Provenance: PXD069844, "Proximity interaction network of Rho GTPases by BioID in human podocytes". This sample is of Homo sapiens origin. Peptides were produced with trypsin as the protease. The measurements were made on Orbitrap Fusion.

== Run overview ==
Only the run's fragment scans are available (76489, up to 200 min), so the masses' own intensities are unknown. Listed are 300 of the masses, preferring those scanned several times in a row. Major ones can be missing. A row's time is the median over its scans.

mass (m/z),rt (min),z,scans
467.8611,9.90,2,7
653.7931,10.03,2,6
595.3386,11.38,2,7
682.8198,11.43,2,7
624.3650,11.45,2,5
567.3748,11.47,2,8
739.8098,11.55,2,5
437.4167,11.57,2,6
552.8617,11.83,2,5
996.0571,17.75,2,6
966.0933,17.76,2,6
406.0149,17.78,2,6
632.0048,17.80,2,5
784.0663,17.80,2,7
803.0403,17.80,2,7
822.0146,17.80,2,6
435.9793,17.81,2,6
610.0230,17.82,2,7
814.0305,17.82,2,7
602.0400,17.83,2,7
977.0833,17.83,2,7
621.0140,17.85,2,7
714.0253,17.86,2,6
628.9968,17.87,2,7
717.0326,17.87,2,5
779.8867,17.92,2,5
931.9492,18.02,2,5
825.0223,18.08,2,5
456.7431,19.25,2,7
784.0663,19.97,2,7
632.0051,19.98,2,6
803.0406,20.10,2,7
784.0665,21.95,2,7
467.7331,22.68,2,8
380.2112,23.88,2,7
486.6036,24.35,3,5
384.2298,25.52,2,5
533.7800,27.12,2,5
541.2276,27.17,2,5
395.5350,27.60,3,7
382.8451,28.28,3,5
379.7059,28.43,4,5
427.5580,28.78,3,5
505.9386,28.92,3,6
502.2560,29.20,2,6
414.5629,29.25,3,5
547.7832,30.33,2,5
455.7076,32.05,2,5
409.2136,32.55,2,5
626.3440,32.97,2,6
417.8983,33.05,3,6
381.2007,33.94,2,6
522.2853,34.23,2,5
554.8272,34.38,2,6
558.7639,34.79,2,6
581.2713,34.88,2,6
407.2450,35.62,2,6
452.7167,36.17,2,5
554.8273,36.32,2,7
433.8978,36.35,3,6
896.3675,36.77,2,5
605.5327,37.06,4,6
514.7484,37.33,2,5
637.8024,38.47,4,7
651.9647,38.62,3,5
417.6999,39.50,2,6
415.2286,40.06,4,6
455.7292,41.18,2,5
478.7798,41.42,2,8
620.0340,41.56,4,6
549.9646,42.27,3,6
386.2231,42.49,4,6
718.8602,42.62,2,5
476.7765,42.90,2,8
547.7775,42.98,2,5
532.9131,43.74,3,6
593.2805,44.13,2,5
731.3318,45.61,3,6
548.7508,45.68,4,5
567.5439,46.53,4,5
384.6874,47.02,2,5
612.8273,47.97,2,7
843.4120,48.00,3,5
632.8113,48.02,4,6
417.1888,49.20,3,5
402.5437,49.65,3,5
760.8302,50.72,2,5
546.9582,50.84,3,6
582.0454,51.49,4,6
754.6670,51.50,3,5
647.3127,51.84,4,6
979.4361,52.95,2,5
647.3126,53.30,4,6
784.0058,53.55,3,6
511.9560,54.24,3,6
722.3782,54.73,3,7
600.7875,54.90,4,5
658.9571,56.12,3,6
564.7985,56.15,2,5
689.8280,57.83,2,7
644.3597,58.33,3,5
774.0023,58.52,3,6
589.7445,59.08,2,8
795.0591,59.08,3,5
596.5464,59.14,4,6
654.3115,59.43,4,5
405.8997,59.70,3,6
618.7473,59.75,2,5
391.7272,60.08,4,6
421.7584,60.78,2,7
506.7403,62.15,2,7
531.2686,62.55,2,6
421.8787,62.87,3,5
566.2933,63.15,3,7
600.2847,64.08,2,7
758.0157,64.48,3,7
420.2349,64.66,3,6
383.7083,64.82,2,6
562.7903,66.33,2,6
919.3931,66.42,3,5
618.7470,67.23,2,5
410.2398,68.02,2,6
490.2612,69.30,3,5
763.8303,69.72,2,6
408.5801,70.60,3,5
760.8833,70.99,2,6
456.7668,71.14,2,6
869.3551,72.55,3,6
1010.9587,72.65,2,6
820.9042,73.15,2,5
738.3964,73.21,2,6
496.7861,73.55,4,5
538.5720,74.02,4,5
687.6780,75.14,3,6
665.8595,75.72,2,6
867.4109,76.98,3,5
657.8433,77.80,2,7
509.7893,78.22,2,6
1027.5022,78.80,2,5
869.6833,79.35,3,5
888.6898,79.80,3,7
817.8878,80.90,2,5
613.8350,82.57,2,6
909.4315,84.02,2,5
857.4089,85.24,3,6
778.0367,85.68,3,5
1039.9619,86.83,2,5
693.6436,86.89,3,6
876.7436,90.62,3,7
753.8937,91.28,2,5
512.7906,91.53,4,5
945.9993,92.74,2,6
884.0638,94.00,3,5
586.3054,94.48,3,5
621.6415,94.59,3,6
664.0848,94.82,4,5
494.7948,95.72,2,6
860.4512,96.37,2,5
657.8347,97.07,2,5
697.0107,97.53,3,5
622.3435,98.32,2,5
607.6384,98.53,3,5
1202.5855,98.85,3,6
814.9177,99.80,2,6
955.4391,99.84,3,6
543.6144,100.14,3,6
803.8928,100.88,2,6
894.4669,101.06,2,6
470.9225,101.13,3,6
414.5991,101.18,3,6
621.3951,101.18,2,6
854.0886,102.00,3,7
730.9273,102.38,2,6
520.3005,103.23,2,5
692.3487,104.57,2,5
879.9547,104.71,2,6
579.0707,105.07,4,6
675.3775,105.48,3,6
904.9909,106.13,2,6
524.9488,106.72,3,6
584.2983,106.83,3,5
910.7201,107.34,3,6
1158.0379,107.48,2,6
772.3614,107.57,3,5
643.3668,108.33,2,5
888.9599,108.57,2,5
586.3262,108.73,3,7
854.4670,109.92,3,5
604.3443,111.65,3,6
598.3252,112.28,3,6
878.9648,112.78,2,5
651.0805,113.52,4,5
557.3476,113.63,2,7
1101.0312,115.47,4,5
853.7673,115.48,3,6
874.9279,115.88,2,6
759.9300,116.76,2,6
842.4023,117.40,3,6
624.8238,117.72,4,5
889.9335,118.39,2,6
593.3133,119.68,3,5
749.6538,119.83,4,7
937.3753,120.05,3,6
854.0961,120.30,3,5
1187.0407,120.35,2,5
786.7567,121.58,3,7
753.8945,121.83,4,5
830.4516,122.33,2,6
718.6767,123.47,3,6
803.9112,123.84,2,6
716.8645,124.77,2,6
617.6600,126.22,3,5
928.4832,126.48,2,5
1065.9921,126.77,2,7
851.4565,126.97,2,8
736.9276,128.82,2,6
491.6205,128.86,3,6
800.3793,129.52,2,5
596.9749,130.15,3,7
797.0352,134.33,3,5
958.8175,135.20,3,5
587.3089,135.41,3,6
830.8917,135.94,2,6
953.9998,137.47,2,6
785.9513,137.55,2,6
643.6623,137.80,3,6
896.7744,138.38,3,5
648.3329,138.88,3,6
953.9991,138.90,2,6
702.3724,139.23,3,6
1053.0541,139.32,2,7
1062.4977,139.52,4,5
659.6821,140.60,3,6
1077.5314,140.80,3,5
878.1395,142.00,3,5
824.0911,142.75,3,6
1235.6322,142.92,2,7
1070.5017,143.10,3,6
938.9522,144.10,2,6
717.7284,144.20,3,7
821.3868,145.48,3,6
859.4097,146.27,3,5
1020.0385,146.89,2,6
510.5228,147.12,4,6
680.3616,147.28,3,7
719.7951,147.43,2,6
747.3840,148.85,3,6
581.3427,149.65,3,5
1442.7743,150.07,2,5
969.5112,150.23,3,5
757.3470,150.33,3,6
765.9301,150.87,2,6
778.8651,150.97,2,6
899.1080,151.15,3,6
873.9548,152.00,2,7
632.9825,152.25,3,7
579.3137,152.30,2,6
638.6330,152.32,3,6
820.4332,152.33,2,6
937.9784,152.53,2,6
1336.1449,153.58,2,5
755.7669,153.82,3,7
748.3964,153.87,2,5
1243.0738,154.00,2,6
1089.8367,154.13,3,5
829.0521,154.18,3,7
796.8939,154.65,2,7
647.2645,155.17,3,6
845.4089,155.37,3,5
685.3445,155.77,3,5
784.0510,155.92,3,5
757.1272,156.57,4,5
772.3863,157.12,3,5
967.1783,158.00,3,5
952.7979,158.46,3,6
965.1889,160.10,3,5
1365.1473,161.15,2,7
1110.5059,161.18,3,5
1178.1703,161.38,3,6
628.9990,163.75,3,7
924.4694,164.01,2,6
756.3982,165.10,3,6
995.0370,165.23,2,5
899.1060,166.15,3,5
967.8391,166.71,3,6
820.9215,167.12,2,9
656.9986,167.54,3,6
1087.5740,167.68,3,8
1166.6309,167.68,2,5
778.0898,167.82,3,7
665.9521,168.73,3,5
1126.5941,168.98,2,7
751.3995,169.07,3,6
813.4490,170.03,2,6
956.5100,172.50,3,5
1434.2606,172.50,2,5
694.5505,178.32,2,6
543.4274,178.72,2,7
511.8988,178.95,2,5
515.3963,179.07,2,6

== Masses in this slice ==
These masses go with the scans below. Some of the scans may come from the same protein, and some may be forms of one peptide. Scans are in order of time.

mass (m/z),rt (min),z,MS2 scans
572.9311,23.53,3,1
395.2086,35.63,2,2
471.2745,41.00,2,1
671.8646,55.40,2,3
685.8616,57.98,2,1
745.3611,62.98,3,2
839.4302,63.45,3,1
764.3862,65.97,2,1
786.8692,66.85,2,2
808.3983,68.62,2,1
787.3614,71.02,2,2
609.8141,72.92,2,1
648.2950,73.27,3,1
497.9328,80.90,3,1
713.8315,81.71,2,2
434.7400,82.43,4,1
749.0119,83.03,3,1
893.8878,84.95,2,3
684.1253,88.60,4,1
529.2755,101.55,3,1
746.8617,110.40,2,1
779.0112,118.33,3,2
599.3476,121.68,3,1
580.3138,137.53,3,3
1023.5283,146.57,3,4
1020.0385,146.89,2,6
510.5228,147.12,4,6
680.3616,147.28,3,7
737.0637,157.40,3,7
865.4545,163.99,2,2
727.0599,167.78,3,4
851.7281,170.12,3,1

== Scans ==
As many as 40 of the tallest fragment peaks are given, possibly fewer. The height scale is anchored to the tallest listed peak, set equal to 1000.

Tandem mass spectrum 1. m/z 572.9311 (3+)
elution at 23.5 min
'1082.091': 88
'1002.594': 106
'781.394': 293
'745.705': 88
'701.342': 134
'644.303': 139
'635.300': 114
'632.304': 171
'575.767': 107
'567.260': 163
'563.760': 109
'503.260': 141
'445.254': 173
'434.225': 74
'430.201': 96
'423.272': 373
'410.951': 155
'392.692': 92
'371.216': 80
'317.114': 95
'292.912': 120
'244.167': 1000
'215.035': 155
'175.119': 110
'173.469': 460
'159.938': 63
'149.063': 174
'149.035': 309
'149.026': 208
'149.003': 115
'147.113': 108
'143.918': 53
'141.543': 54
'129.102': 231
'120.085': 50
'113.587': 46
Potential peptides:
#1 DSNLHSSTDKEQAER, 90%
Source protein: MAP7 domain-containing protein 3 (MAP7D3, Q8IWC1)
Peak labels: 175.119 y1+; 503.260 y4+; 632.304 y5+; 575.767 y10++; 644.303 y11++; 317.114 b3+; 430.201 b4+; 567.260 b5+; 635.300 y11-H2O++

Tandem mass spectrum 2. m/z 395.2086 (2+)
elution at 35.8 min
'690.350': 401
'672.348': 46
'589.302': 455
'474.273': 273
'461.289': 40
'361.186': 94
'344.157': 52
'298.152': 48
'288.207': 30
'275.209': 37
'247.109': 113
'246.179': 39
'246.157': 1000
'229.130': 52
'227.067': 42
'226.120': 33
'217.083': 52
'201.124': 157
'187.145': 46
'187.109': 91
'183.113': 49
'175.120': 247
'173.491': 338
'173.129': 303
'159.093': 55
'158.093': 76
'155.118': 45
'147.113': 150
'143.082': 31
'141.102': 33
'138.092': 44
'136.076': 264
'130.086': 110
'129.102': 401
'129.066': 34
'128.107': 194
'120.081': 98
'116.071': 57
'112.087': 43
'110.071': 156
Potential peptides:
#1 VTDLDAR, 99%
Source protein: Neurogenic locus notch homolog protein 2 (NOTCH2, Q04721)
Peak labels: 175.120 y1+; 246.157 y2+; 361.186 y3+; 474.273 y4+; 589.302 y5+; 690.350 y6+; 201.124 b2+; 158.093 y1-NH3+; 229.130 y2-NH3+; 344.157 y3-NH3+; 672.348 y6-H2O+; 183.113 b2-H2O+; 173.129 a2+; 217.083 internal TD; 112.087 immonium R-NH3

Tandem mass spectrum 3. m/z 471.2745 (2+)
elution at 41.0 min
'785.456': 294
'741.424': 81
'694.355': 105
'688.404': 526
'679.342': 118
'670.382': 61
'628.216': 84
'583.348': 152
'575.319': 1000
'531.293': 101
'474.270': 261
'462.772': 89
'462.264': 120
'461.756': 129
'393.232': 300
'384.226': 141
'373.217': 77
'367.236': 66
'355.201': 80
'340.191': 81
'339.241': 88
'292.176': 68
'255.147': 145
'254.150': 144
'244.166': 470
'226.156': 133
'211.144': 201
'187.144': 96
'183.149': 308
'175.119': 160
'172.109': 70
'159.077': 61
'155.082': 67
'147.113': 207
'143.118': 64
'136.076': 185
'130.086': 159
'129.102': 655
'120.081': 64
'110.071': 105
Potential peptides:
#1 [Formyl]-KPLTTTPR, 45%
#2 K[Formyl]PLTTTPR, 40%
The doubt is over which residue is modified.
Source protein: Ribosomal RNA processing protein 1 homolog B (RRP1B, Q14684)
Peak labels, taking the likeliest candidate: 175.119 y1+; 474.270 y4+; 575.319 y5+; 688.404 y6+; 785.456 y7+; 393.232 y7++; 254.150 b2+; 367.236 b3+; 670.382 b6+; 255.147 y2-NH3+; 384.226 y7-H2O++; 129.102 a1+; 226.156 a2+; 339.241 a3+; 183.149 internal PL-CO; 211.144 internal PL

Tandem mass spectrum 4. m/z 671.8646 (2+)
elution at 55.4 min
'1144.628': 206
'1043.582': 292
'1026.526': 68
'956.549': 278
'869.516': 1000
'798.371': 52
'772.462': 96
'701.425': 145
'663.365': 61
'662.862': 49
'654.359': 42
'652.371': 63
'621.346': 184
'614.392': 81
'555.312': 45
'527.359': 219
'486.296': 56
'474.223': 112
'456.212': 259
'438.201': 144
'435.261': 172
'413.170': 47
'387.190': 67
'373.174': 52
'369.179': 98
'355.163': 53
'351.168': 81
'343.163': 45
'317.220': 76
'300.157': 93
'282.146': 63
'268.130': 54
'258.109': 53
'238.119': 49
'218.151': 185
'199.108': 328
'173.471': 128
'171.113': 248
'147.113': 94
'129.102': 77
Potential peptides:
#1 TPTSSPASSPLVAK, 99%
Source protein: Ribosomal RNA processing protein 1 homolog B (RRP1B, Q14684)
Peak labels: 147.113 y1+; 218.151 y2+; 317.220 y3+; 527.359 y5+; 614.392 y6+; 701.425 y7+; 772.462 y8+; 869.516 y9+; 435.261 y9++; 956.549 y10+; 1043.582 y11+; 1144.628 y12+; 621.346 y13++; 199.108 b2+; 300.157 b3+; 387.190 b4+; 474.223 b5+; 1026.526 b11+; 129.102 y1-H2O+; 282.146 b3-H2O+; 369.179 b4-H2O+; 456.212 b5-H2O+; 798.371 b9-H2O+; 171.113 a2+; 662.862 precursor-H2O++; 343.163 internal SSPA; 373.174 internal PTSS; 663.365 precursor-H2O++ isotope

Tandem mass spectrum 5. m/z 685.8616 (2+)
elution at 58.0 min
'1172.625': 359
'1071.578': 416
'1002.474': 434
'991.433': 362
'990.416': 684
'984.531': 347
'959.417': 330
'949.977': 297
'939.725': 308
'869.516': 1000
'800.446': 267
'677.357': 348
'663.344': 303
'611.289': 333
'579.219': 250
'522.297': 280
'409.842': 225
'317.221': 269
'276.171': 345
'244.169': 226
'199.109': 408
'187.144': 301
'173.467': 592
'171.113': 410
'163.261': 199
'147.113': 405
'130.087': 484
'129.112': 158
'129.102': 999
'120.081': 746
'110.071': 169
Potential peptides:
#1 TPTSS[Formyl]PASSPLVAK, 35%
Source protein: Ribosomal RNA processing protein 1 homolog B (RRP1B, Q14684), if the peptide is right
Peak labels: 147.113 y1+; 317.221 y3+; 869.516 y9+; 1071.578 y11+; 1172.625 y12+; 199.109 b2+; 129.102 y1-H2O+; 130.087 y1-NH3+; 171.113 a2+; 677.357 precursor-NH3++

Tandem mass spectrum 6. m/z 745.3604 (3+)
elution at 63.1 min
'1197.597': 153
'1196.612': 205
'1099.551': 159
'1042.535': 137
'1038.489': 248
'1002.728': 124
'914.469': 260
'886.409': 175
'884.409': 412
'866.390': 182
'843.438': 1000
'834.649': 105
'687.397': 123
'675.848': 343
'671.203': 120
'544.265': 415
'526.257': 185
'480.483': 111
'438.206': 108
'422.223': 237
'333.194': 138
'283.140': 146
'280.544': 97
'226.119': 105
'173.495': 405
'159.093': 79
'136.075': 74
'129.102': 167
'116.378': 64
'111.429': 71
Potential peptides:
#1 [Formyl]-HHLQPENPGPGGAAPSLEQNR, 40%
Source protein: Ribosomal RNA processing protein 1 homolog B (RRP1B, Q14684), if the peptide is right
Peak labels: 843.438 y7+; 422.223 y7++; 914.469 y8+; 1042.535 y10+; 1099.551 y11+; 1196.612 y12+; 675.848 y14++; 544.265 b4+; 884.409 b7+; 1038.489 b9+; 526.257 b4-H2O+; 866.390 b7-H2O+; 226.119 internal QP; 283.140 internal PGGA

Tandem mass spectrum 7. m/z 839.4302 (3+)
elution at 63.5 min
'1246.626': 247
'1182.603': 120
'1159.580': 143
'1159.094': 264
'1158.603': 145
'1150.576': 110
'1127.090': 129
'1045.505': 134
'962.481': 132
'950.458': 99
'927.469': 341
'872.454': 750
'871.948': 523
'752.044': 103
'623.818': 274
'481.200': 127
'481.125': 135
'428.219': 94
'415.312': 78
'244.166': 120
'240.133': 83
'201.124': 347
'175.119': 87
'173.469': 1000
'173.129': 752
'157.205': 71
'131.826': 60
Potential peptides:
#1 TVTSGSIQPVTQAPQAGQM[Oxidation]VDTKR, 60%
Source protein: Rab11 family-interacting protein 5 (RAB11FIP5, Q9BXF6), if the peptide is right
Peak labels: 175.119 y1+; 1246.626 y11+; 623.818 y11++; 871.948 y16++; 201.124 b2+; 927.469 y17-NH3++; 428.219 b5-H2O+; 1182.603 b12-NH3+; 173.129 a2+; 872.454 y16++ isotope

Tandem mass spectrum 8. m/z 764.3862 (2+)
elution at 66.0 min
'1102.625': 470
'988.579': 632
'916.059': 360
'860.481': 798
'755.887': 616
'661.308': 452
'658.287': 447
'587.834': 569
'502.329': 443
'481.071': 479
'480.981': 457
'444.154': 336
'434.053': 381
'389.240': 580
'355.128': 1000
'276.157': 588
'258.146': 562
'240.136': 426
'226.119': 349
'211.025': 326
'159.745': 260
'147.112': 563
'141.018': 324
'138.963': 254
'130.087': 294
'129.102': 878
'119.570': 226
Potential peptides:
#1 [Gln->pyro-Glu]-QQDANKETQLLEK, 99%
Source protein: MAP7 domain-containing protein 3 (MAP7D3, Q8IWC1)
Peak labels: 147.112 y1+; 276.157 y2+; 389.240 y3+; 502.329 y4+; 860.481 y7+; 988.579 y8+; 1102.625 y9+; 355.128 b3+; 129.102 y1-H2O+; 130.087 y1-NH3+; 258.146 y2-H2O+; 755.887 precursor-NH3++

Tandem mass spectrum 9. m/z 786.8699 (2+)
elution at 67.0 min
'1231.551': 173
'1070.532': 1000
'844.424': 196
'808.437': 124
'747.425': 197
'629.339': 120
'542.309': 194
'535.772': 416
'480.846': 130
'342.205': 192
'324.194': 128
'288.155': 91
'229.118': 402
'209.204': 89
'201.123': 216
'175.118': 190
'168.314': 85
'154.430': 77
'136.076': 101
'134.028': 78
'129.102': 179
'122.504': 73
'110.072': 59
Potential peptides:
#1 EVLC[Carboxymethyl]PESQSPNGVR, 99%
Source protein: Ribosomal RNA processing protein 1 homolog B (RRP1B, Q14684)
Peak labels: 175.118 y1+; 542.309 y5+; 629.339 y6+; 844.424 y8+; 1070.532 y10+; 535.772 y10++; 1231.551 y11+; 229.118 b2+; 342.205 b3+; 324.194 b3-H2O+; 201.123 a2+

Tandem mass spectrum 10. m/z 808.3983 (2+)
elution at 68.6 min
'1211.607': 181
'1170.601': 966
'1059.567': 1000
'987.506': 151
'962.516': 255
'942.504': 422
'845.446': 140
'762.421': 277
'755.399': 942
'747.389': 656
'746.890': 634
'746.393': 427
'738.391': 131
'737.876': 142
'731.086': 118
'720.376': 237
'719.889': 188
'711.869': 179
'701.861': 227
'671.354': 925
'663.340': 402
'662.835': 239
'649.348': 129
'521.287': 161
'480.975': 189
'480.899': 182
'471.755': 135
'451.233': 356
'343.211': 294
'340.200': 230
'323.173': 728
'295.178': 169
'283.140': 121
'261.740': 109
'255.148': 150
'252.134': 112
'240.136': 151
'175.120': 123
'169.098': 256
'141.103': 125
Potential peptides:
#1 [Acetyl]-APAM[Oxidation]QPAEIQFAQR, 90%
Source protein: Ribosomal RNA processing protein 1 homolog B (RRP1B, Q14684)
Peak labels: 175.120 y1+; 521.287 y4+; 649.348 y5+; 762.421 y6+; 962.516 y8+; 1059.567 y9+; 1170.601 y10-NH3+

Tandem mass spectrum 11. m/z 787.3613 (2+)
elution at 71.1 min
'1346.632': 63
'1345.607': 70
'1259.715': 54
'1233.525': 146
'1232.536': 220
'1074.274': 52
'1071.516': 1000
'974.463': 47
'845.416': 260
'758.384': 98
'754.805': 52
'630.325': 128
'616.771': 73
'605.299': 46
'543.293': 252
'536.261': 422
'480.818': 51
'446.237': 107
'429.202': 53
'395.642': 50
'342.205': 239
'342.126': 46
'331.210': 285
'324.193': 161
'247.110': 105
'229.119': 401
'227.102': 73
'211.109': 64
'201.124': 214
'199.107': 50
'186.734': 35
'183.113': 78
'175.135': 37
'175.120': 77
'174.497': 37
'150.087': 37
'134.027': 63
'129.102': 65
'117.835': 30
Relative to scan 9, the neutral mass is about 0.98 Da heavier. Shared peaks include scan 9's b2+, b3+ and y1+. Moved by the same mass, divided by the ion's charge: that scan's y5+ to 543.293, y6+ to 630.325, y8+ to 845.416, y10+ to 1071.516, y10++ to 536.261.
Potential peptides:
#1 EVLC[Carboxymethyl]PESQSPN[Deamidated]GVR, 99%
Source protein: Ribosomal RNA processing protein 1 homolog B (RRP1B, Q14684)
Peak labels: 175.120 y1+; 331.210 y3+; 446.237 y4+; 543.293 y5+; 630.325 y6+; 758.384 y7+; 845.416 y8+; 974.463 y9+; 1071.516 y10+; 536.261 y10++; 1232.536 y11+; 616.771 y11++; 1345.607 y12+; 229.119 b2+; 342.205 b3+; 211.109 b2-H2O+; 324.193 b3-H2O+; 201.124 a2+; 199.107 internal PE-CO; 227.102 internal PE

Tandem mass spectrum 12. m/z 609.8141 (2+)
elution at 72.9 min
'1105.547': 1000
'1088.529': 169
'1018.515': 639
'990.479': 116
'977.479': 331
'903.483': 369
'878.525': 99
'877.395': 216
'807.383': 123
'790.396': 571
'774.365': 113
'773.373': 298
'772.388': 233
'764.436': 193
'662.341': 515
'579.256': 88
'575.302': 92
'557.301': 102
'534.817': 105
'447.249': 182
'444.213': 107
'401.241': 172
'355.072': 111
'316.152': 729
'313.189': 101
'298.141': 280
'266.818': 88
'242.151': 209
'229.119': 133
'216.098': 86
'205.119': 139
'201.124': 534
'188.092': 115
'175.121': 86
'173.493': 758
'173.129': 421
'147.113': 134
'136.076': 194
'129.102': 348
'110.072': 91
Potential peptides:
#1 LSDLQK[Carboxymethyl]EAEK, 65%
#2 LSDLQKEAEK[Carboxymethyl], 5%
The doubt is over which residue is modified.
Source protein: Spectrin beta chain, non-erythrocytic 1 (SPTBN1, Q01082), if the peptide is right
Peak labels, taking the likeliest candidate: 147.113 y1+; 662.341 y5+; 790.396 y6+; 903.483 y7+; 1018.515 y8+; 1105.547 y9+; 201.124 b2+; 316.152 b3+; 557.301 b5+; 129.102 y1-H2O+; 772.388 y6-H2O+; 773.373 y6-NH3+; 1088.529 y9-NH3+; 298.141 b3-H2O+; 173.129 a2+; 229.119 internal DL; 242.151 internal LQ; 444.213 internal QK[Carboxymethyl]E

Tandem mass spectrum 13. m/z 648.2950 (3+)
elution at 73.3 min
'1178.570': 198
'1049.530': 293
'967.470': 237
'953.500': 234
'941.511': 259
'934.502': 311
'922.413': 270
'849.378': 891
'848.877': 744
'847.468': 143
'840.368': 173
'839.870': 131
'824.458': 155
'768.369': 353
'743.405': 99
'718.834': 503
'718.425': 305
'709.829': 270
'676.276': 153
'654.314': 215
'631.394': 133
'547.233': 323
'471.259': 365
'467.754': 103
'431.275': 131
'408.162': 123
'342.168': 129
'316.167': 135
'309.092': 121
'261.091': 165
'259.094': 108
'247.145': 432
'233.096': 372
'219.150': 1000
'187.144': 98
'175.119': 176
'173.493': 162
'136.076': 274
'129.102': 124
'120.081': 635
Potential peptides:
#1 VFC[Carboxymethyl]VEEEDSESSLQKR, 99%
Source protein: Ribosomal RNA processing protein 1 homolog B (RRP1B, Q14684)
Peak labels: 175.119 y1+; 431.275 y3+; 631.394 y5+; 718.425 y6+; 847.468 y7+; 934.502 y8+; 467.754 y8++; 1049.530 y9+; 1178.570 y10+; 654.314 y11++; 718.834 y12++; 768.369 y13++; 848.877 y14++; 922.413 y15++; 247.145 b2+; 408.162 b3+; 709.829 y12-H2O++; 839.870 y14-H2O++; 840.368 y14-NH3++; 219.150 a2+; 233.096 internal C[Carboxymethyl]V-CO; 259.094 internal EE; 261.091 internal C[Carboxymethyl]V; 309.092 internal FC[Carboxymethyl]; 120.081 immonium F; 849.378 y14++ isotope

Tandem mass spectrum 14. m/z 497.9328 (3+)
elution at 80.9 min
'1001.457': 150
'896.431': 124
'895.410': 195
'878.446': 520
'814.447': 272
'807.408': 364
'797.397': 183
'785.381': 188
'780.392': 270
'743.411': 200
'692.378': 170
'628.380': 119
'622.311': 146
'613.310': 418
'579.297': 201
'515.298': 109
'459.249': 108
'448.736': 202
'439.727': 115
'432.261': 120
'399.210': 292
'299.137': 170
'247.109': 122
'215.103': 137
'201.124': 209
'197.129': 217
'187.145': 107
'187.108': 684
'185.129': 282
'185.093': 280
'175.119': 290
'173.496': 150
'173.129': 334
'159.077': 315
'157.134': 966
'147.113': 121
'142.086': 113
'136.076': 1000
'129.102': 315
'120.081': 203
Potential peptides:
#1 KRVETALESC[Carboxymethyl]GLK, 45%
Source protein: 1-phosphatidylinositol 4,5-bisphosphate phosphodiesterase beta-3 (PLCB3, Q01970), if the peptide is right
Peak labels: 147.113 y1+; 807.408 y7+; 878.446 y8+; 129.102 y1-H2O+

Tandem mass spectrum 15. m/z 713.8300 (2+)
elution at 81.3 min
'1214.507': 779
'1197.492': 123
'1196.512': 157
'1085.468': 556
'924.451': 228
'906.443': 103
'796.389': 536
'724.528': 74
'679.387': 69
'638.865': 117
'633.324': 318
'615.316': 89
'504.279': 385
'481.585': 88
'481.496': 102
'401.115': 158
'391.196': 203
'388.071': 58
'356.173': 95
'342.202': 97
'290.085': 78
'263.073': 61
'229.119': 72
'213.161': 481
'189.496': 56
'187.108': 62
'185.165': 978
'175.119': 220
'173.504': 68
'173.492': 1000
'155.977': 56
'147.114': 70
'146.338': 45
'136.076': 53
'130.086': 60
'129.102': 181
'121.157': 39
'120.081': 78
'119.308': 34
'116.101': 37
Potential peptides:
#1 LVEC[Carboxymethyl]QYELTDR, 99%
Source protein: ARF GTPase-activating protein GIT1 (GIT1, Q9Y2X7)
Peak labels: 175.119 y1+; 391.196 y3+; 504.279 y4+; 633.324 y5+; 796.389 y6+; 924.451 y7+; 1085.468 y8+; 1214.507 y9+; 213.161 b2+; 342.202 b3+; 615.316 y5-H2O+; 906.443 y7-H2O+; 1196.512 y9-H2O+; 1197.492 y9-NH3+; 185.165 a2+; 229.119 internal VE; 290.085 internal C[Carboxymethyl]Q; 136.076 immonium Y

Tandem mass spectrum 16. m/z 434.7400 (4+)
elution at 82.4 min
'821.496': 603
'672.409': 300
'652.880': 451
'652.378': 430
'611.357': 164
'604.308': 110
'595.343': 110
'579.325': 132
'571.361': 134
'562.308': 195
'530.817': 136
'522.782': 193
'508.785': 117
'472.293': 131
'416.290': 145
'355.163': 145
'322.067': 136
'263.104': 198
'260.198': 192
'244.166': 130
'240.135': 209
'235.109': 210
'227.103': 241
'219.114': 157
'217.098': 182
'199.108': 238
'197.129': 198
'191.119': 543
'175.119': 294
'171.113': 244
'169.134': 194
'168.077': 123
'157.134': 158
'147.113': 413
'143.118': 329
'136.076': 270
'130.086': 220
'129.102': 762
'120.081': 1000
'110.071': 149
Potential peptides: no confident match

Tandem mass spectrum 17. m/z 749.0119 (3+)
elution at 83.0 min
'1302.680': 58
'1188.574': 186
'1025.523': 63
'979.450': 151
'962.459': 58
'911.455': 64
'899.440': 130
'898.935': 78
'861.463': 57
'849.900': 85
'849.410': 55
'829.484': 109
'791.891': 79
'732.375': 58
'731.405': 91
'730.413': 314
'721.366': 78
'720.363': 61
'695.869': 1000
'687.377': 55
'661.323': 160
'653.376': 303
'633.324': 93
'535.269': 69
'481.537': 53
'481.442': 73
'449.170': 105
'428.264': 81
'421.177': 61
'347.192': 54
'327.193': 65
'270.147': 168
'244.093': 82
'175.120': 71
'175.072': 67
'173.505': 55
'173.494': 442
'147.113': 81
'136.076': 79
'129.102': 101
Potential peptides:
#1 SSLC[Carboxymethyl]VN[Deamidated]GSHIYNEEPQGPVR, 98%
Source protein: Rab11 family-interacting protein 5 (RAB11FIP5, Q9BXF6)
Peak labels: 175.120 y1+; 428.264 y4+; 653.376 y6+; 327.193 y6++; 911.455 y8+; 1025.523 y9+; 1188.574 y10+; 791.891 y14++; 849.410 y15++; 898.935 y16++; 979.450 y17++; 175.072 b2+; 449.170 b4+; 270.147 b3-H2O+; 421.177 a4+; 136.076 immonium Y; 899.440 y16++ isotope

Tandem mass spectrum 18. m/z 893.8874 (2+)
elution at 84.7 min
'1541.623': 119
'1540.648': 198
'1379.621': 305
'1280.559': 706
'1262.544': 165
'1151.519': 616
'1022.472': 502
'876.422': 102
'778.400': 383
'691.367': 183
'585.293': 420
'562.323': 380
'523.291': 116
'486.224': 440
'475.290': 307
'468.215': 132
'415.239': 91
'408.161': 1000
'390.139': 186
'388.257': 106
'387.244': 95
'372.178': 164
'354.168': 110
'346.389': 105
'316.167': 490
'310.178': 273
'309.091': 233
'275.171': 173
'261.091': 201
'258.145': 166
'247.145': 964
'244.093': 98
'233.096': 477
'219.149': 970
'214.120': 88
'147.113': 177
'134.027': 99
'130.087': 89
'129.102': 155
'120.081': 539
Relative to scan 13, the neutral mass is about 156.10 Da lighter. Recurring here: scan 13's b2+ and b3+. Moved by the same mass: that scan's y3+ to 275.171 (y2+ here), y5+ to 475.290 (y4+ here), y6+ to 562.323 (y5+ here), y7+ to 691.367 (y6+ here), y8+ to 778.400 (y7+ here).
Potential peptides:
#1 VFC[Carboxymethyl]VEEEDSESSLQK, 99%
Source protein: Ribosomal RNA processing protein 1 homolog B (RRP1B, Q14684)
Peak labels: 147.113 y1+; 275.171 y2+; 388.257 y3+; 475.290 y4+; 562.323 y5+; 691.367 y6+; 778.400 y7+; 1022.472 y9+; 1151.519 y10+; 1280.559 y11+; 1379.621 y12+; 1540.648 y13+; 247.145 b2+; 408.161 b3+; 129.102 y1-H2O+; 130.087 y1-NH3+; 258.145 y2-NH3+; 1262.544 y11-H2O+; 219.149 a2+; 233.096 internal C[Carboxymethyl]V-CO; 261.091 internal C[Carboxymethyl]V; 309.091 internal FC[Carboxymethyl]; 120.081 immonium F

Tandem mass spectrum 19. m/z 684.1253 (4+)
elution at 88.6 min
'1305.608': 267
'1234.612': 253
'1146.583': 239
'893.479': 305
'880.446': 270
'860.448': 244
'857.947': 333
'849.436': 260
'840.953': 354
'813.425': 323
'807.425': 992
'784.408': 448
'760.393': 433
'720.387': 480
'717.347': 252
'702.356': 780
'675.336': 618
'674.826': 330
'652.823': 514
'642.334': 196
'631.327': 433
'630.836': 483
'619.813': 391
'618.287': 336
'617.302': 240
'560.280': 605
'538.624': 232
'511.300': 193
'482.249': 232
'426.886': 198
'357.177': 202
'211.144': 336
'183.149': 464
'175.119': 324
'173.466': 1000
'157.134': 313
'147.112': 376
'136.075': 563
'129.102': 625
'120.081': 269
Potential peptides:
#1 LPEGKPVQVATPIVASSEAVAEKEGAR, 90%
Source protein: Rab11 family-interacting protein 5 (RAB11FIP5, Q9BXF6)
Peak labels: 175.119 y1+; 760.393 y7+; 1146.583 y11+; 617.302 y12++; 652.823 y13++; 702.356 y14++; 807.425 y16++; 538.624 y16+++; 857.947 y17++; 893.479 y18++; 211.144 b2+; 849.436 y17-NH3++; 183.149 a2+

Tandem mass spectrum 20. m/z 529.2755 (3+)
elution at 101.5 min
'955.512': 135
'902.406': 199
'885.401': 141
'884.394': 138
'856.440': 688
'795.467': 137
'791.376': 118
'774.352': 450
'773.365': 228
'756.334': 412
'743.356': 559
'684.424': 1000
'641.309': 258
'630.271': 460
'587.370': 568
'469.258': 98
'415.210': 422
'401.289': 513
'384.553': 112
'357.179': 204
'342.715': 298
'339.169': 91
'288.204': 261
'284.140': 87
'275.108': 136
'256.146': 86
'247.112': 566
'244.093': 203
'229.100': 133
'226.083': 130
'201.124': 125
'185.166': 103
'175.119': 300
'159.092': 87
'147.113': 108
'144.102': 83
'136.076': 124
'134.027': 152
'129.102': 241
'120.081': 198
Potential peptides:
#1 EFRPEDQPWLLR, 99%
Source protein: General transcription factor IIF subunit 1 (GTF2F1, P35269)
Peak labels: 175.119 y1+; 288.204 y2+; 401.289 y3+; 587.370 y4+; 684.424 y5+; 342.715 y5++; 774.352 b6+; 902.406 b7+; 415.210 b3-H2O+; 641.309 b5-H2O+; 756.334 b6-H2O+; 884.394 b7-H2O+; 244.093 internal DQ; 256.146 internal PW-CO; 284.140 internal PW; 120.081 immonium F; 159.092 immonium W; 885.401 b7-H2O+ isotope
Apparently also in the isolation window: C[Carboxymethyl]LENLVIIC[Carboxymethyl]GHQK, charge 3, m/z 529.26; its peaks: 147.113 y1+; 275.108 b2+; 469.258 y4+; 630.271 y5+; 743.356 y6+; 856.440 y7+; 955.512 y8+

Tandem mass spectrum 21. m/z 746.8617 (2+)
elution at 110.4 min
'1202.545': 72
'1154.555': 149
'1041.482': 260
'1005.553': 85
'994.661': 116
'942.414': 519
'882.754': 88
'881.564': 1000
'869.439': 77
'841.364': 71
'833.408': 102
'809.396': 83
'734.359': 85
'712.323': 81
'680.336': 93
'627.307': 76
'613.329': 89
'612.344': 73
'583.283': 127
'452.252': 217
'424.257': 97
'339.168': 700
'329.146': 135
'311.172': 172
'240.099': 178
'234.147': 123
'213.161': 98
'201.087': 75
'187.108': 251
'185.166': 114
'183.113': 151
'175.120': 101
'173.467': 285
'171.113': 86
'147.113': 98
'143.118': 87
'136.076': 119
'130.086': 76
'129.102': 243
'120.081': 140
Potential peptides:
#1 [Gln->pyro-Glu]-QQVLVTEESFDSK, 99%
Source protein: Threonylcarbamoyladenosine tRNA methylthiotransferase (CDKAL1, Q5VV42)
Peak labels: 147.113 y1+; 234.147 y2+; 583.283 y5+; 712.323 y6+; 841.364 y7+; 942.414 y8+; 1041.482 y9+; 1154.555 y10+; 627.307 y11++; 240.099 b2+; 339.168 b3+; 452.252 b4+; 129.102 y1-H2O+; 130.086 y1-NH3+; 311.172 a3+; 424.257 a4+; 185.166 internal VL-CO; 213.161 internal VL; 120.081 immonium F

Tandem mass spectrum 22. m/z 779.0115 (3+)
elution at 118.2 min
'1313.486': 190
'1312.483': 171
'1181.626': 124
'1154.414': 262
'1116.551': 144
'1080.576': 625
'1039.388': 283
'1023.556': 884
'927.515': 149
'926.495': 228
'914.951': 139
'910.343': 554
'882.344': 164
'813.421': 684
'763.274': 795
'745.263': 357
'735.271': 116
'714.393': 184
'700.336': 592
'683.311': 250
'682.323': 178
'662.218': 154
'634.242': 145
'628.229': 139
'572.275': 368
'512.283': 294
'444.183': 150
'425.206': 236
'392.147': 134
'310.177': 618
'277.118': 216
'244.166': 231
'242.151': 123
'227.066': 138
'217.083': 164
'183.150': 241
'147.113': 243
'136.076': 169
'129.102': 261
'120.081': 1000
Potential peptides:
#1 GRDDC[Carboxymethyl]GTFEDTGPLLQFDYK, 99%
Source protein: Ribosomal RNA processing protein 1 homolog B (RRP1B, Q14684)
Peak labels: 147.113 y1+; 310.177 y2+; 425.206 y3+; 572.275 y4+; 700.336 y5+; 813.421 y6+; 926.495 y7+; 1023.556 y8+; 512.283 y8++; 1080.576 y9+; 1181.626 y10+; 444.183 b4+; 662.218 b6+; 763.274 b7+; 910.343 b8+; 1039.388 b9+; 1154.414 b10+; 628.229 b11++; 1312.483 b12+; 129.102 y1-H2O+; 682.323 y5-H2O+; 683.311 y5-NH3+; 745.263 b7-H2O+; 882.344 a8+; 217.083 internal DT; 242.151 internal LQ; 277.118 internal FE; 392.147 internal FED; 120.081 immonium F; 136.076 immonium Y; 1313.486 b12+ isotope

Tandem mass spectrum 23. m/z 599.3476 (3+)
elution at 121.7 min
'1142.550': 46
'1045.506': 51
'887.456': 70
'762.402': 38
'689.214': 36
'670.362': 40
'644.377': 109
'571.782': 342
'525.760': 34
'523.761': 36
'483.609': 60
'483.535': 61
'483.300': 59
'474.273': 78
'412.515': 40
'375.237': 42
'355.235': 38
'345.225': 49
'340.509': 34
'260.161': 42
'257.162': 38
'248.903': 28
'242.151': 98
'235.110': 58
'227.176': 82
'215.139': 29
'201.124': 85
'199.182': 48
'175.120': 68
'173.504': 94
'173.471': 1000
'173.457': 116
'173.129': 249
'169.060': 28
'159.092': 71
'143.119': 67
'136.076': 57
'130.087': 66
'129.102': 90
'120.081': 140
Potential peptides:
#1 ILQQLVTLNEGIEAVR, 99%
Source protein: Leucine rich adaptor protein 1 (LURAP1, Q96LR2)
Peak labels: 175.120 y1+; 345.225 y3+; 474.273 y4+; 644.377 y6+; 887.456 y8+; 227.176 b2+; 355.235 b3+; 483.300 b4+; 257.162 y2-NH3+; 199.182 a2+

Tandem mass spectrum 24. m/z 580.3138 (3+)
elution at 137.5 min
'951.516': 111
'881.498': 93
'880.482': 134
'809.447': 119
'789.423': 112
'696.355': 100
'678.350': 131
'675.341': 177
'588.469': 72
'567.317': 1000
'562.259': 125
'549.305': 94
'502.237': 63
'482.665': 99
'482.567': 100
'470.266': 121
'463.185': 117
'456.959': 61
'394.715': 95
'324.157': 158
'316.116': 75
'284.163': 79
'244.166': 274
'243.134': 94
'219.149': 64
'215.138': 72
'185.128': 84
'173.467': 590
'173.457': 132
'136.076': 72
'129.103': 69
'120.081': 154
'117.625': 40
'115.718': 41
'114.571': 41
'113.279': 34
Potential peptides:
#1 VFDEAILAALEPPEPK, 99%
Source protein: Cell division control protein 42 homolog (CDC42, P60953)
Peak labels: 244.166 y2+; 470.266 y4+; 567.317 y5+; 284.163 y5++; 696.355 y6+; 809.447 y7+; 880.482 y8+; 951.516 y9+; 562.259 b5+; 675.341 b6+; 129.103 y1-H2O+; 549.305 y5-H2O+; 678.350 y6-H2O+; 219.149 a2+; 185.128 internal AI; 215.138 internal LE-CO; 243.134 internal LE; 316.116 internal DEA; 324.157 internal EPP; 463.185 internal FDEA; 120.081 immonium F

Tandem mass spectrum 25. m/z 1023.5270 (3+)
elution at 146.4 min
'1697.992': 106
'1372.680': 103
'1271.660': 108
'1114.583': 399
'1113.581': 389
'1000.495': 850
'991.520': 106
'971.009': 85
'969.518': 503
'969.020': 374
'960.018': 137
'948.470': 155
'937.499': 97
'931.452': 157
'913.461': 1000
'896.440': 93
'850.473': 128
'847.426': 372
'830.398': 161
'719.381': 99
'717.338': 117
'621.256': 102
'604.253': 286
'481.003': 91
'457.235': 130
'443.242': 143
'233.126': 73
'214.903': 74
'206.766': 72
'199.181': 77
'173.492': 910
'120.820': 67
Potential peptides:
#1 LLDEYNVTPSPPGTVLTSALSPVIC[Carboxymethyl]GPNR, 90%
Source protein: Neurogenic locus notch homolog protein 2 (NOTCH2, Q04721)
Peak labels: 443.242 y4+; 604.253 y5+; 717.338 y6+; 913.461 y8+; 457.235 y8++; 1000.495 y9+; 1113.581 y10+; 1271.660 y12+; 969.020 y19++; 847.426 b7+; 948.470 b8+; 896.440 y8-NH3+; 960.018 y19-H2O++; 830.398 b7-NH3+; 931.452 b8-NH3+; 199.181 a2+; 969.518 y19++ isotope; 1114.583 y10+ isotope

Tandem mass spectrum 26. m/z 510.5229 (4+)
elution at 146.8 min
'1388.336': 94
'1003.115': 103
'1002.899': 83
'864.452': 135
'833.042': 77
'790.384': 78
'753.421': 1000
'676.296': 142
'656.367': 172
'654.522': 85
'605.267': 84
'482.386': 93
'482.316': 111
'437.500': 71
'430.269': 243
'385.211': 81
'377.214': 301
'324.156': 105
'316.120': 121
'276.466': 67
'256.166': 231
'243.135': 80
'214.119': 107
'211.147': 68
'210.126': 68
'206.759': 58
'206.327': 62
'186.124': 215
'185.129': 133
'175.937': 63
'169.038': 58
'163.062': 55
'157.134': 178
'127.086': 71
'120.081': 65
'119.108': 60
Potential peptides:
#1 NVFDEAILAALEPPEPK[Carboxymethyl]K, 35%
Source protein: Cell division control protein 42 homolog (CDC42, P60953), if the peptide is right
Peak labels: 430.269 y3+; 656.367 y5+; 753.421 y6+; 377.214 y6++; 214.119 b2+; 605.267 b5+; 676.296 b6+; 864.452 y7-H2O+; 186.124 a2+; 157.134 internal AI-CO; 185.129 internal AI; 243.135 internal LE; 256.166 internal LAA; 324.156 internal EPP; 385.211 internal AALE; 120.081 immonium F

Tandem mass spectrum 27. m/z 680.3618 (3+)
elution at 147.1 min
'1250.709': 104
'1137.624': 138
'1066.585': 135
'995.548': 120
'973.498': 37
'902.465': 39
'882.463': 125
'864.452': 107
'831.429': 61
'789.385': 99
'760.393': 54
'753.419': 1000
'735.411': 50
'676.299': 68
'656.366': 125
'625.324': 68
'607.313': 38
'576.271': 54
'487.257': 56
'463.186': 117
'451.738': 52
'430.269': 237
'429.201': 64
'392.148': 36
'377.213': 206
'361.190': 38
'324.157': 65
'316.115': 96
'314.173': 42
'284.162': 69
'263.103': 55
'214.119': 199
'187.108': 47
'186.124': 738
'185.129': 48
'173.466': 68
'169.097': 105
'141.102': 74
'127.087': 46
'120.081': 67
Potential peptides:
#1 NVFDEAILAALEPPEPK[Carboxymethyl]K, 55%
#2 NVFDEAILAALEPPEPKK[Carboxymethyl], 15%
The doubt is over which residue is modified.
Source protein: Cell division control protein 42 homolog (CDC42, P60953), if the peptide is right
Peak labels, taking the likeliest candidate: 430.269 y3+; 656.366 y5+; 753.419 y6+; 377.213 y6++; 882.463 y7+; 995.548 y8+; 1066.585 y9+; 1137.624 y10+; 1250.709 y11+; 214.119 b2+; 361.190 b3+; 676.299 b6+; 789.385 b7+; 902.465 b8+; 973.498 b9+; 735.411 y6-H2O+; 864.452 y7-H2O+; 186.124 a2+; 185.129 internal AI; 263.103 internal FD; 284.162 internal PK[Carboxymethyl]; 314.173 internal EAI; 316.115 internal DEA; 324.157 internal EPP; 392.148 internal FDE; 429.201 internal DEAI; 463.186 internal FDEA; 607.313 internal PPEPK[Carboxymethyl]; 120.081 immonium F

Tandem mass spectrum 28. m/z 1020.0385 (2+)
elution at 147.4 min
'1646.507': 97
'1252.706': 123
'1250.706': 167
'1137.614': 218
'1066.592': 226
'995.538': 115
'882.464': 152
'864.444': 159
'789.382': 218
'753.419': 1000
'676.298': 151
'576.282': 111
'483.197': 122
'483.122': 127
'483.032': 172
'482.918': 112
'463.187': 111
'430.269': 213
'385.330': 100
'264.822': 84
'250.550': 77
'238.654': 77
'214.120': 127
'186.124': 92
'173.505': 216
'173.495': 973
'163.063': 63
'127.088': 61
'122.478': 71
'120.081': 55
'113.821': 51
Potential peptides:
#1 NVFDEAILAALEPPEPK[Carboxymethyl]K, 70%
Source protein: Cell division control protein 42 homolog (CDC42, P60953), if the peptide is right
Peak labels: 430.269 y3+; 753.419 y6+; 882.464 y7+; 995.538 y8+; 1066.592 y9+; 1137.614 y10+; 1250.706 y11+; 214.120 b2+; 676.298 b6+; 789.382 b7+; 864.444 y7-H2O+; 186.124 a2+; 463.187 internal FDEA; 120.081 immonium F

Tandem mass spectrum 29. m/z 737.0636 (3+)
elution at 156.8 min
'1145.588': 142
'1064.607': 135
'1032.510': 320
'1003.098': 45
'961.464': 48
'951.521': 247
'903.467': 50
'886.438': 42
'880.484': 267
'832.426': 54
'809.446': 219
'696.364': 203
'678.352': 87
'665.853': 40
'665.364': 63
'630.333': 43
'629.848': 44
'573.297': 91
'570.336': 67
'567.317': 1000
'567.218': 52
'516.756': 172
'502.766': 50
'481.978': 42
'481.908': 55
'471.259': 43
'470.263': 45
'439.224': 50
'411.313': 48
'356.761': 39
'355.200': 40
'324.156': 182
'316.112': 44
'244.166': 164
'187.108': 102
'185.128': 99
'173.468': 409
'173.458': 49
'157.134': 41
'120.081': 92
Compared with scan 24, the neutral mass is about 470.25 Da heavier. Shared peaks include scan 24's y2+, y4+, y5+, y6+, y7+, y8+ and y9+. Moved by the same mass: that scan's b5+ to 1032.510 (b9+ here), b6+ to 1145.588 (b10+ here).
Potential peptides:
#1 GLK[Carboxymethyl]NVFDEAILAALEPPEPK, 70%
Source protein: Cell division control protein 42 homolog (CDC42, P60953), if the peptide is right
Peak labels: 244.166 y2+; 187.108 y3++; 470.263 y4+; 567.317 y5+; 696.364 y6+; 809.446 y7+; 880.484 y8+; 951.521 y9+; 1064.607 y10+; 471.259 b4+; 570.336 b5+; 832.426 b7+; 961.464 b8+; 1032.510 b9+; 516.756 b9++; 1145.588 b10+; 573.297 b10++; 629.848 b11++; 665.364 b12++; 355.200 y3-H2O+; 678.352 y6-H2O+; 157.134 internal AI-CO; 185.128 internal AI; 324.156 internal EPP; 120.081 immonium F

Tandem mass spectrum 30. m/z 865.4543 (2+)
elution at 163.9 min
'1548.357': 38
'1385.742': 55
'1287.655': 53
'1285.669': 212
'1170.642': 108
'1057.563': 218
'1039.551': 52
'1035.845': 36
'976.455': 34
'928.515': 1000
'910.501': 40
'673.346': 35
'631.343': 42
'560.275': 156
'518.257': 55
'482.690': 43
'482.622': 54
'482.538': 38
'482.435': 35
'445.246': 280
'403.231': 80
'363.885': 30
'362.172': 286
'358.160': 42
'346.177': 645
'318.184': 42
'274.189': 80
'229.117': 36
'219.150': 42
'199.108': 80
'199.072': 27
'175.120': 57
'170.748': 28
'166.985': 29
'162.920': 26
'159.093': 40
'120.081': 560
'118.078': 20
Potential peptides: no peptide assigned

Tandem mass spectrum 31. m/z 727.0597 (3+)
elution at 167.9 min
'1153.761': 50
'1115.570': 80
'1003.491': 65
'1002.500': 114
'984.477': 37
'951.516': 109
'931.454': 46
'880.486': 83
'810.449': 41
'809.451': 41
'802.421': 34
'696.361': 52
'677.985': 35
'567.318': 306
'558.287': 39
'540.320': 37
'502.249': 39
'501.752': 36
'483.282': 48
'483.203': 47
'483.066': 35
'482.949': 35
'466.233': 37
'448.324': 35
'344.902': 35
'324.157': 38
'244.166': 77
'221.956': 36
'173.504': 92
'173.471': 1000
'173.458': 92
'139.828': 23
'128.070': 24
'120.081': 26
Against scan 24, the neutral mass is about 440.24 Da heavier. The peaks in common include that scan's y2+, y5+, y6+, y7+, y8+ and y9+. Moved by the same mass: that scan's b5+ to 1002.500 (b9+ here), b6+ to 1115.570 (b10+ here).
Potential peptides:
#1 [Formyl]-GLKNVFDEAILAALEPPEPK, 80%
Source protein: Cell division control protein 42 homolog (CDC42, P60953), if the peptide is right
Peak labels: 244.166 y2+; 567.318 y5+; 696.361 y6+; 809.451 y7+; 880.486 y8+; 951.516 y9+; 540.320 b5+; 802.421 b7+; 931.454 b8+; 466.233 b8++; 1002.500 b9+; 501.752 b9++; 1115.570 b10+; 558.287 b10++; 984.477 b9-H2O+; 324.157 internal EPP; 120.081 immonium F; 502.249 b9++ isotope; 810.449 y7+ isotope

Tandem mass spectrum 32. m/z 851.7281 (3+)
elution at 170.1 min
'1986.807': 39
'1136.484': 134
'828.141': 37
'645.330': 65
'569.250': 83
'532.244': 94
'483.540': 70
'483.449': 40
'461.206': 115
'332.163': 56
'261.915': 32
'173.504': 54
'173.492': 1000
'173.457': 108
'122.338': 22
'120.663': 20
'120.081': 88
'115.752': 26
Potential peptides:
#1 [Formyl]-GVFEAIVDQSPFVPEETM[Oxidation]EEQK, 40%
Source protein: Ribosomal RNA processing protein 1 homolog B (RRP1B, Q14684), if the peptide is right
Peak labels: 1136.484 y9+; 332.163 b3+; 461.206 b4+; 532.244 b5+; 645.330 b6+; 120.081 immonium F

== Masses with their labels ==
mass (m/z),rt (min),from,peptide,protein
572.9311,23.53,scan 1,DSNLHSSTDKEQAER,MAP7D3
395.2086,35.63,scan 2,VTDLDAR,NOTCH2
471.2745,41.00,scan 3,[Formyl]-KPLTTTPR (site uncertain),RRP1B
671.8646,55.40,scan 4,TPTSSPASSPLVAK,RRP1B
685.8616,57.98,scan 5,TPTSS[Formyl]PASSPLVAK (only a guess),"RRP1B, if the peptide is right"
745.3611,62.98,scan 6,[Formyl]-HHLQPENPGPGGAAPSLEQNR (only a guess),"RRP1B, if the peptide is right"
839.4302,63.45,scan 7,TVTSGSIQPVTQAPQAGQM[Oxidation]VDTKR (uncertain),"RAB11FIP5, if the peptide is right"
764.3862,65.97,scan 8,[Gln->pyro-Glu]-QQDANKETQLLEK,MAP7D3
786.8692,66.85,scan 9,EVLC[Carboxymethyl]PESQSPNGVR,RRP1B
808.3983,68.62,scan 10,[Acetyl]-APAM[Oxidation]QPAEIQFAQR,RRP1B
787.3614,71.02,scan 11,EVLC[Carboxymethyl]PESQSPN[Deamidated]GVR,RRP1B
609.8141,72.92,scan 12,LSDLQK[Carboxymethyl]EAEK (uncertain),"SPTBN1, if the peptide is right"
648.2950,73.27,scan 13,VFC[Carboxymethyl]VEEEDSESSLQKR,RRP1B
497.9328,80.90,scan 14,KRVETALESC[Carboxymethyl]GLK (only a guess),"PLCB3, if the peptide is right"
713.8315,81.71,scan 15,LVEC[Carboxymethyl]QYELTDR,GIT1
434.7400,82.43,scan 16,unknown,-
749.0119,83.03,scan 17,SSLC[Carboxymethyl]VN[Deamidated]GSHIYNEEPQGPVR,RAB11FIP5
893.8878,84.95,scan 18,VFC[Carboxymethyl]VEEEDSESSLQK,RRP1B
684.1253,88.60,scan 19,LPEGKPVQVATPIVASSEAVAEKEGAR,RAB11FIP5
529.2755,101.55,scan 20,EFRPEDQPWLLR,GTF2F1
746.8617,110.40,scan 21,[Gln->pyro-Glu]-QQVLVTEESFDSK,CDKAL1
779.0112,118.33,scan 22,GRDDC[Carboxymethyl]GTFEDTGPLLQFDYK,RRP1B
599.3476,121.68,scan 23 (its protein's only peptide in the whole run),ILQQLVTLNEGIEAVR,LURAP1 (rests on one peptide)
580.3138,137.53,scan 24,VFDEAILAALEPPEPK,CDC42
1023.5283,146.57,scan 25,LLDEYNVTPSPPGTVLTSALSPVIC[Carboxymethyl]GPNR,NOTCH2
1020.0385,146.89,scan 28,NVFDEAILAALEPPEPK[Carboxymethyl]K (uncertain),"CDC42, if the peptide is right"
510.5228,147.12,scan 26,NVFDEAILAALEPPEPK[Carboxymethyl]K (only a guess),"CDC42, if the peptide is right"
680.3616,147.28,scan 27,NVFDEAILAALEPPEPK[Carboxymethyl]K (uncertain),"CDC42, if the peptide is right"
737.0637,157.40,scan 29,GLK[Carboxymethyl]NVFDEAILAALEPPEPK (uncertain),"CDC42, if the peptide is right"
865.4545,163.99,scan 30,unknown,-
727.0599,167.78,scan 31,[Formyl]-GLKNVFDEAILAALEPPEPK (uncertain),"CDC42, if the peptide is right"
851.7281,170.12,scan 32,[Formyl]-GVFEAIVDQSPFVPEETM[Oxidation]EEQK (only a guess),"RRP1B, if the peptide is right"

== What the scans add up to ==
- Scans 1 and 8: 2 peptides of MAP7 domain-containing protein 3 (MAP7D3, Q8IWC1). These scans cover residues 82-94 and 228-242 of its 876 residues.
- Scans 2 and 25: 2 peptides of Neurogenic locus notch homolog protein 2 (NOTCH2, Q04721). These scans cover residues 1934-1940 and 2061-2089 of its 2471 residues.
- Scans 3, 4, 9, 10, 11, 13, 18 and 22: 7 peptides of Ribosomal RNA processing protein 1 homolog B (RRP1B, Q14684). These scans cover residues 2-15, 152-165, 282-301, 384-399 and 728-749 of its 758 residues. Scans 5, 6 and 32 may belong here too.
- Scans 17 and 19: 2 peptides of Rab11 family-interacting protein 5 (RAB11FIP5, Q9BXF6). These scans cover residues 334-353 and 428-454 of its 653 residues. Scan 7 may belong here too.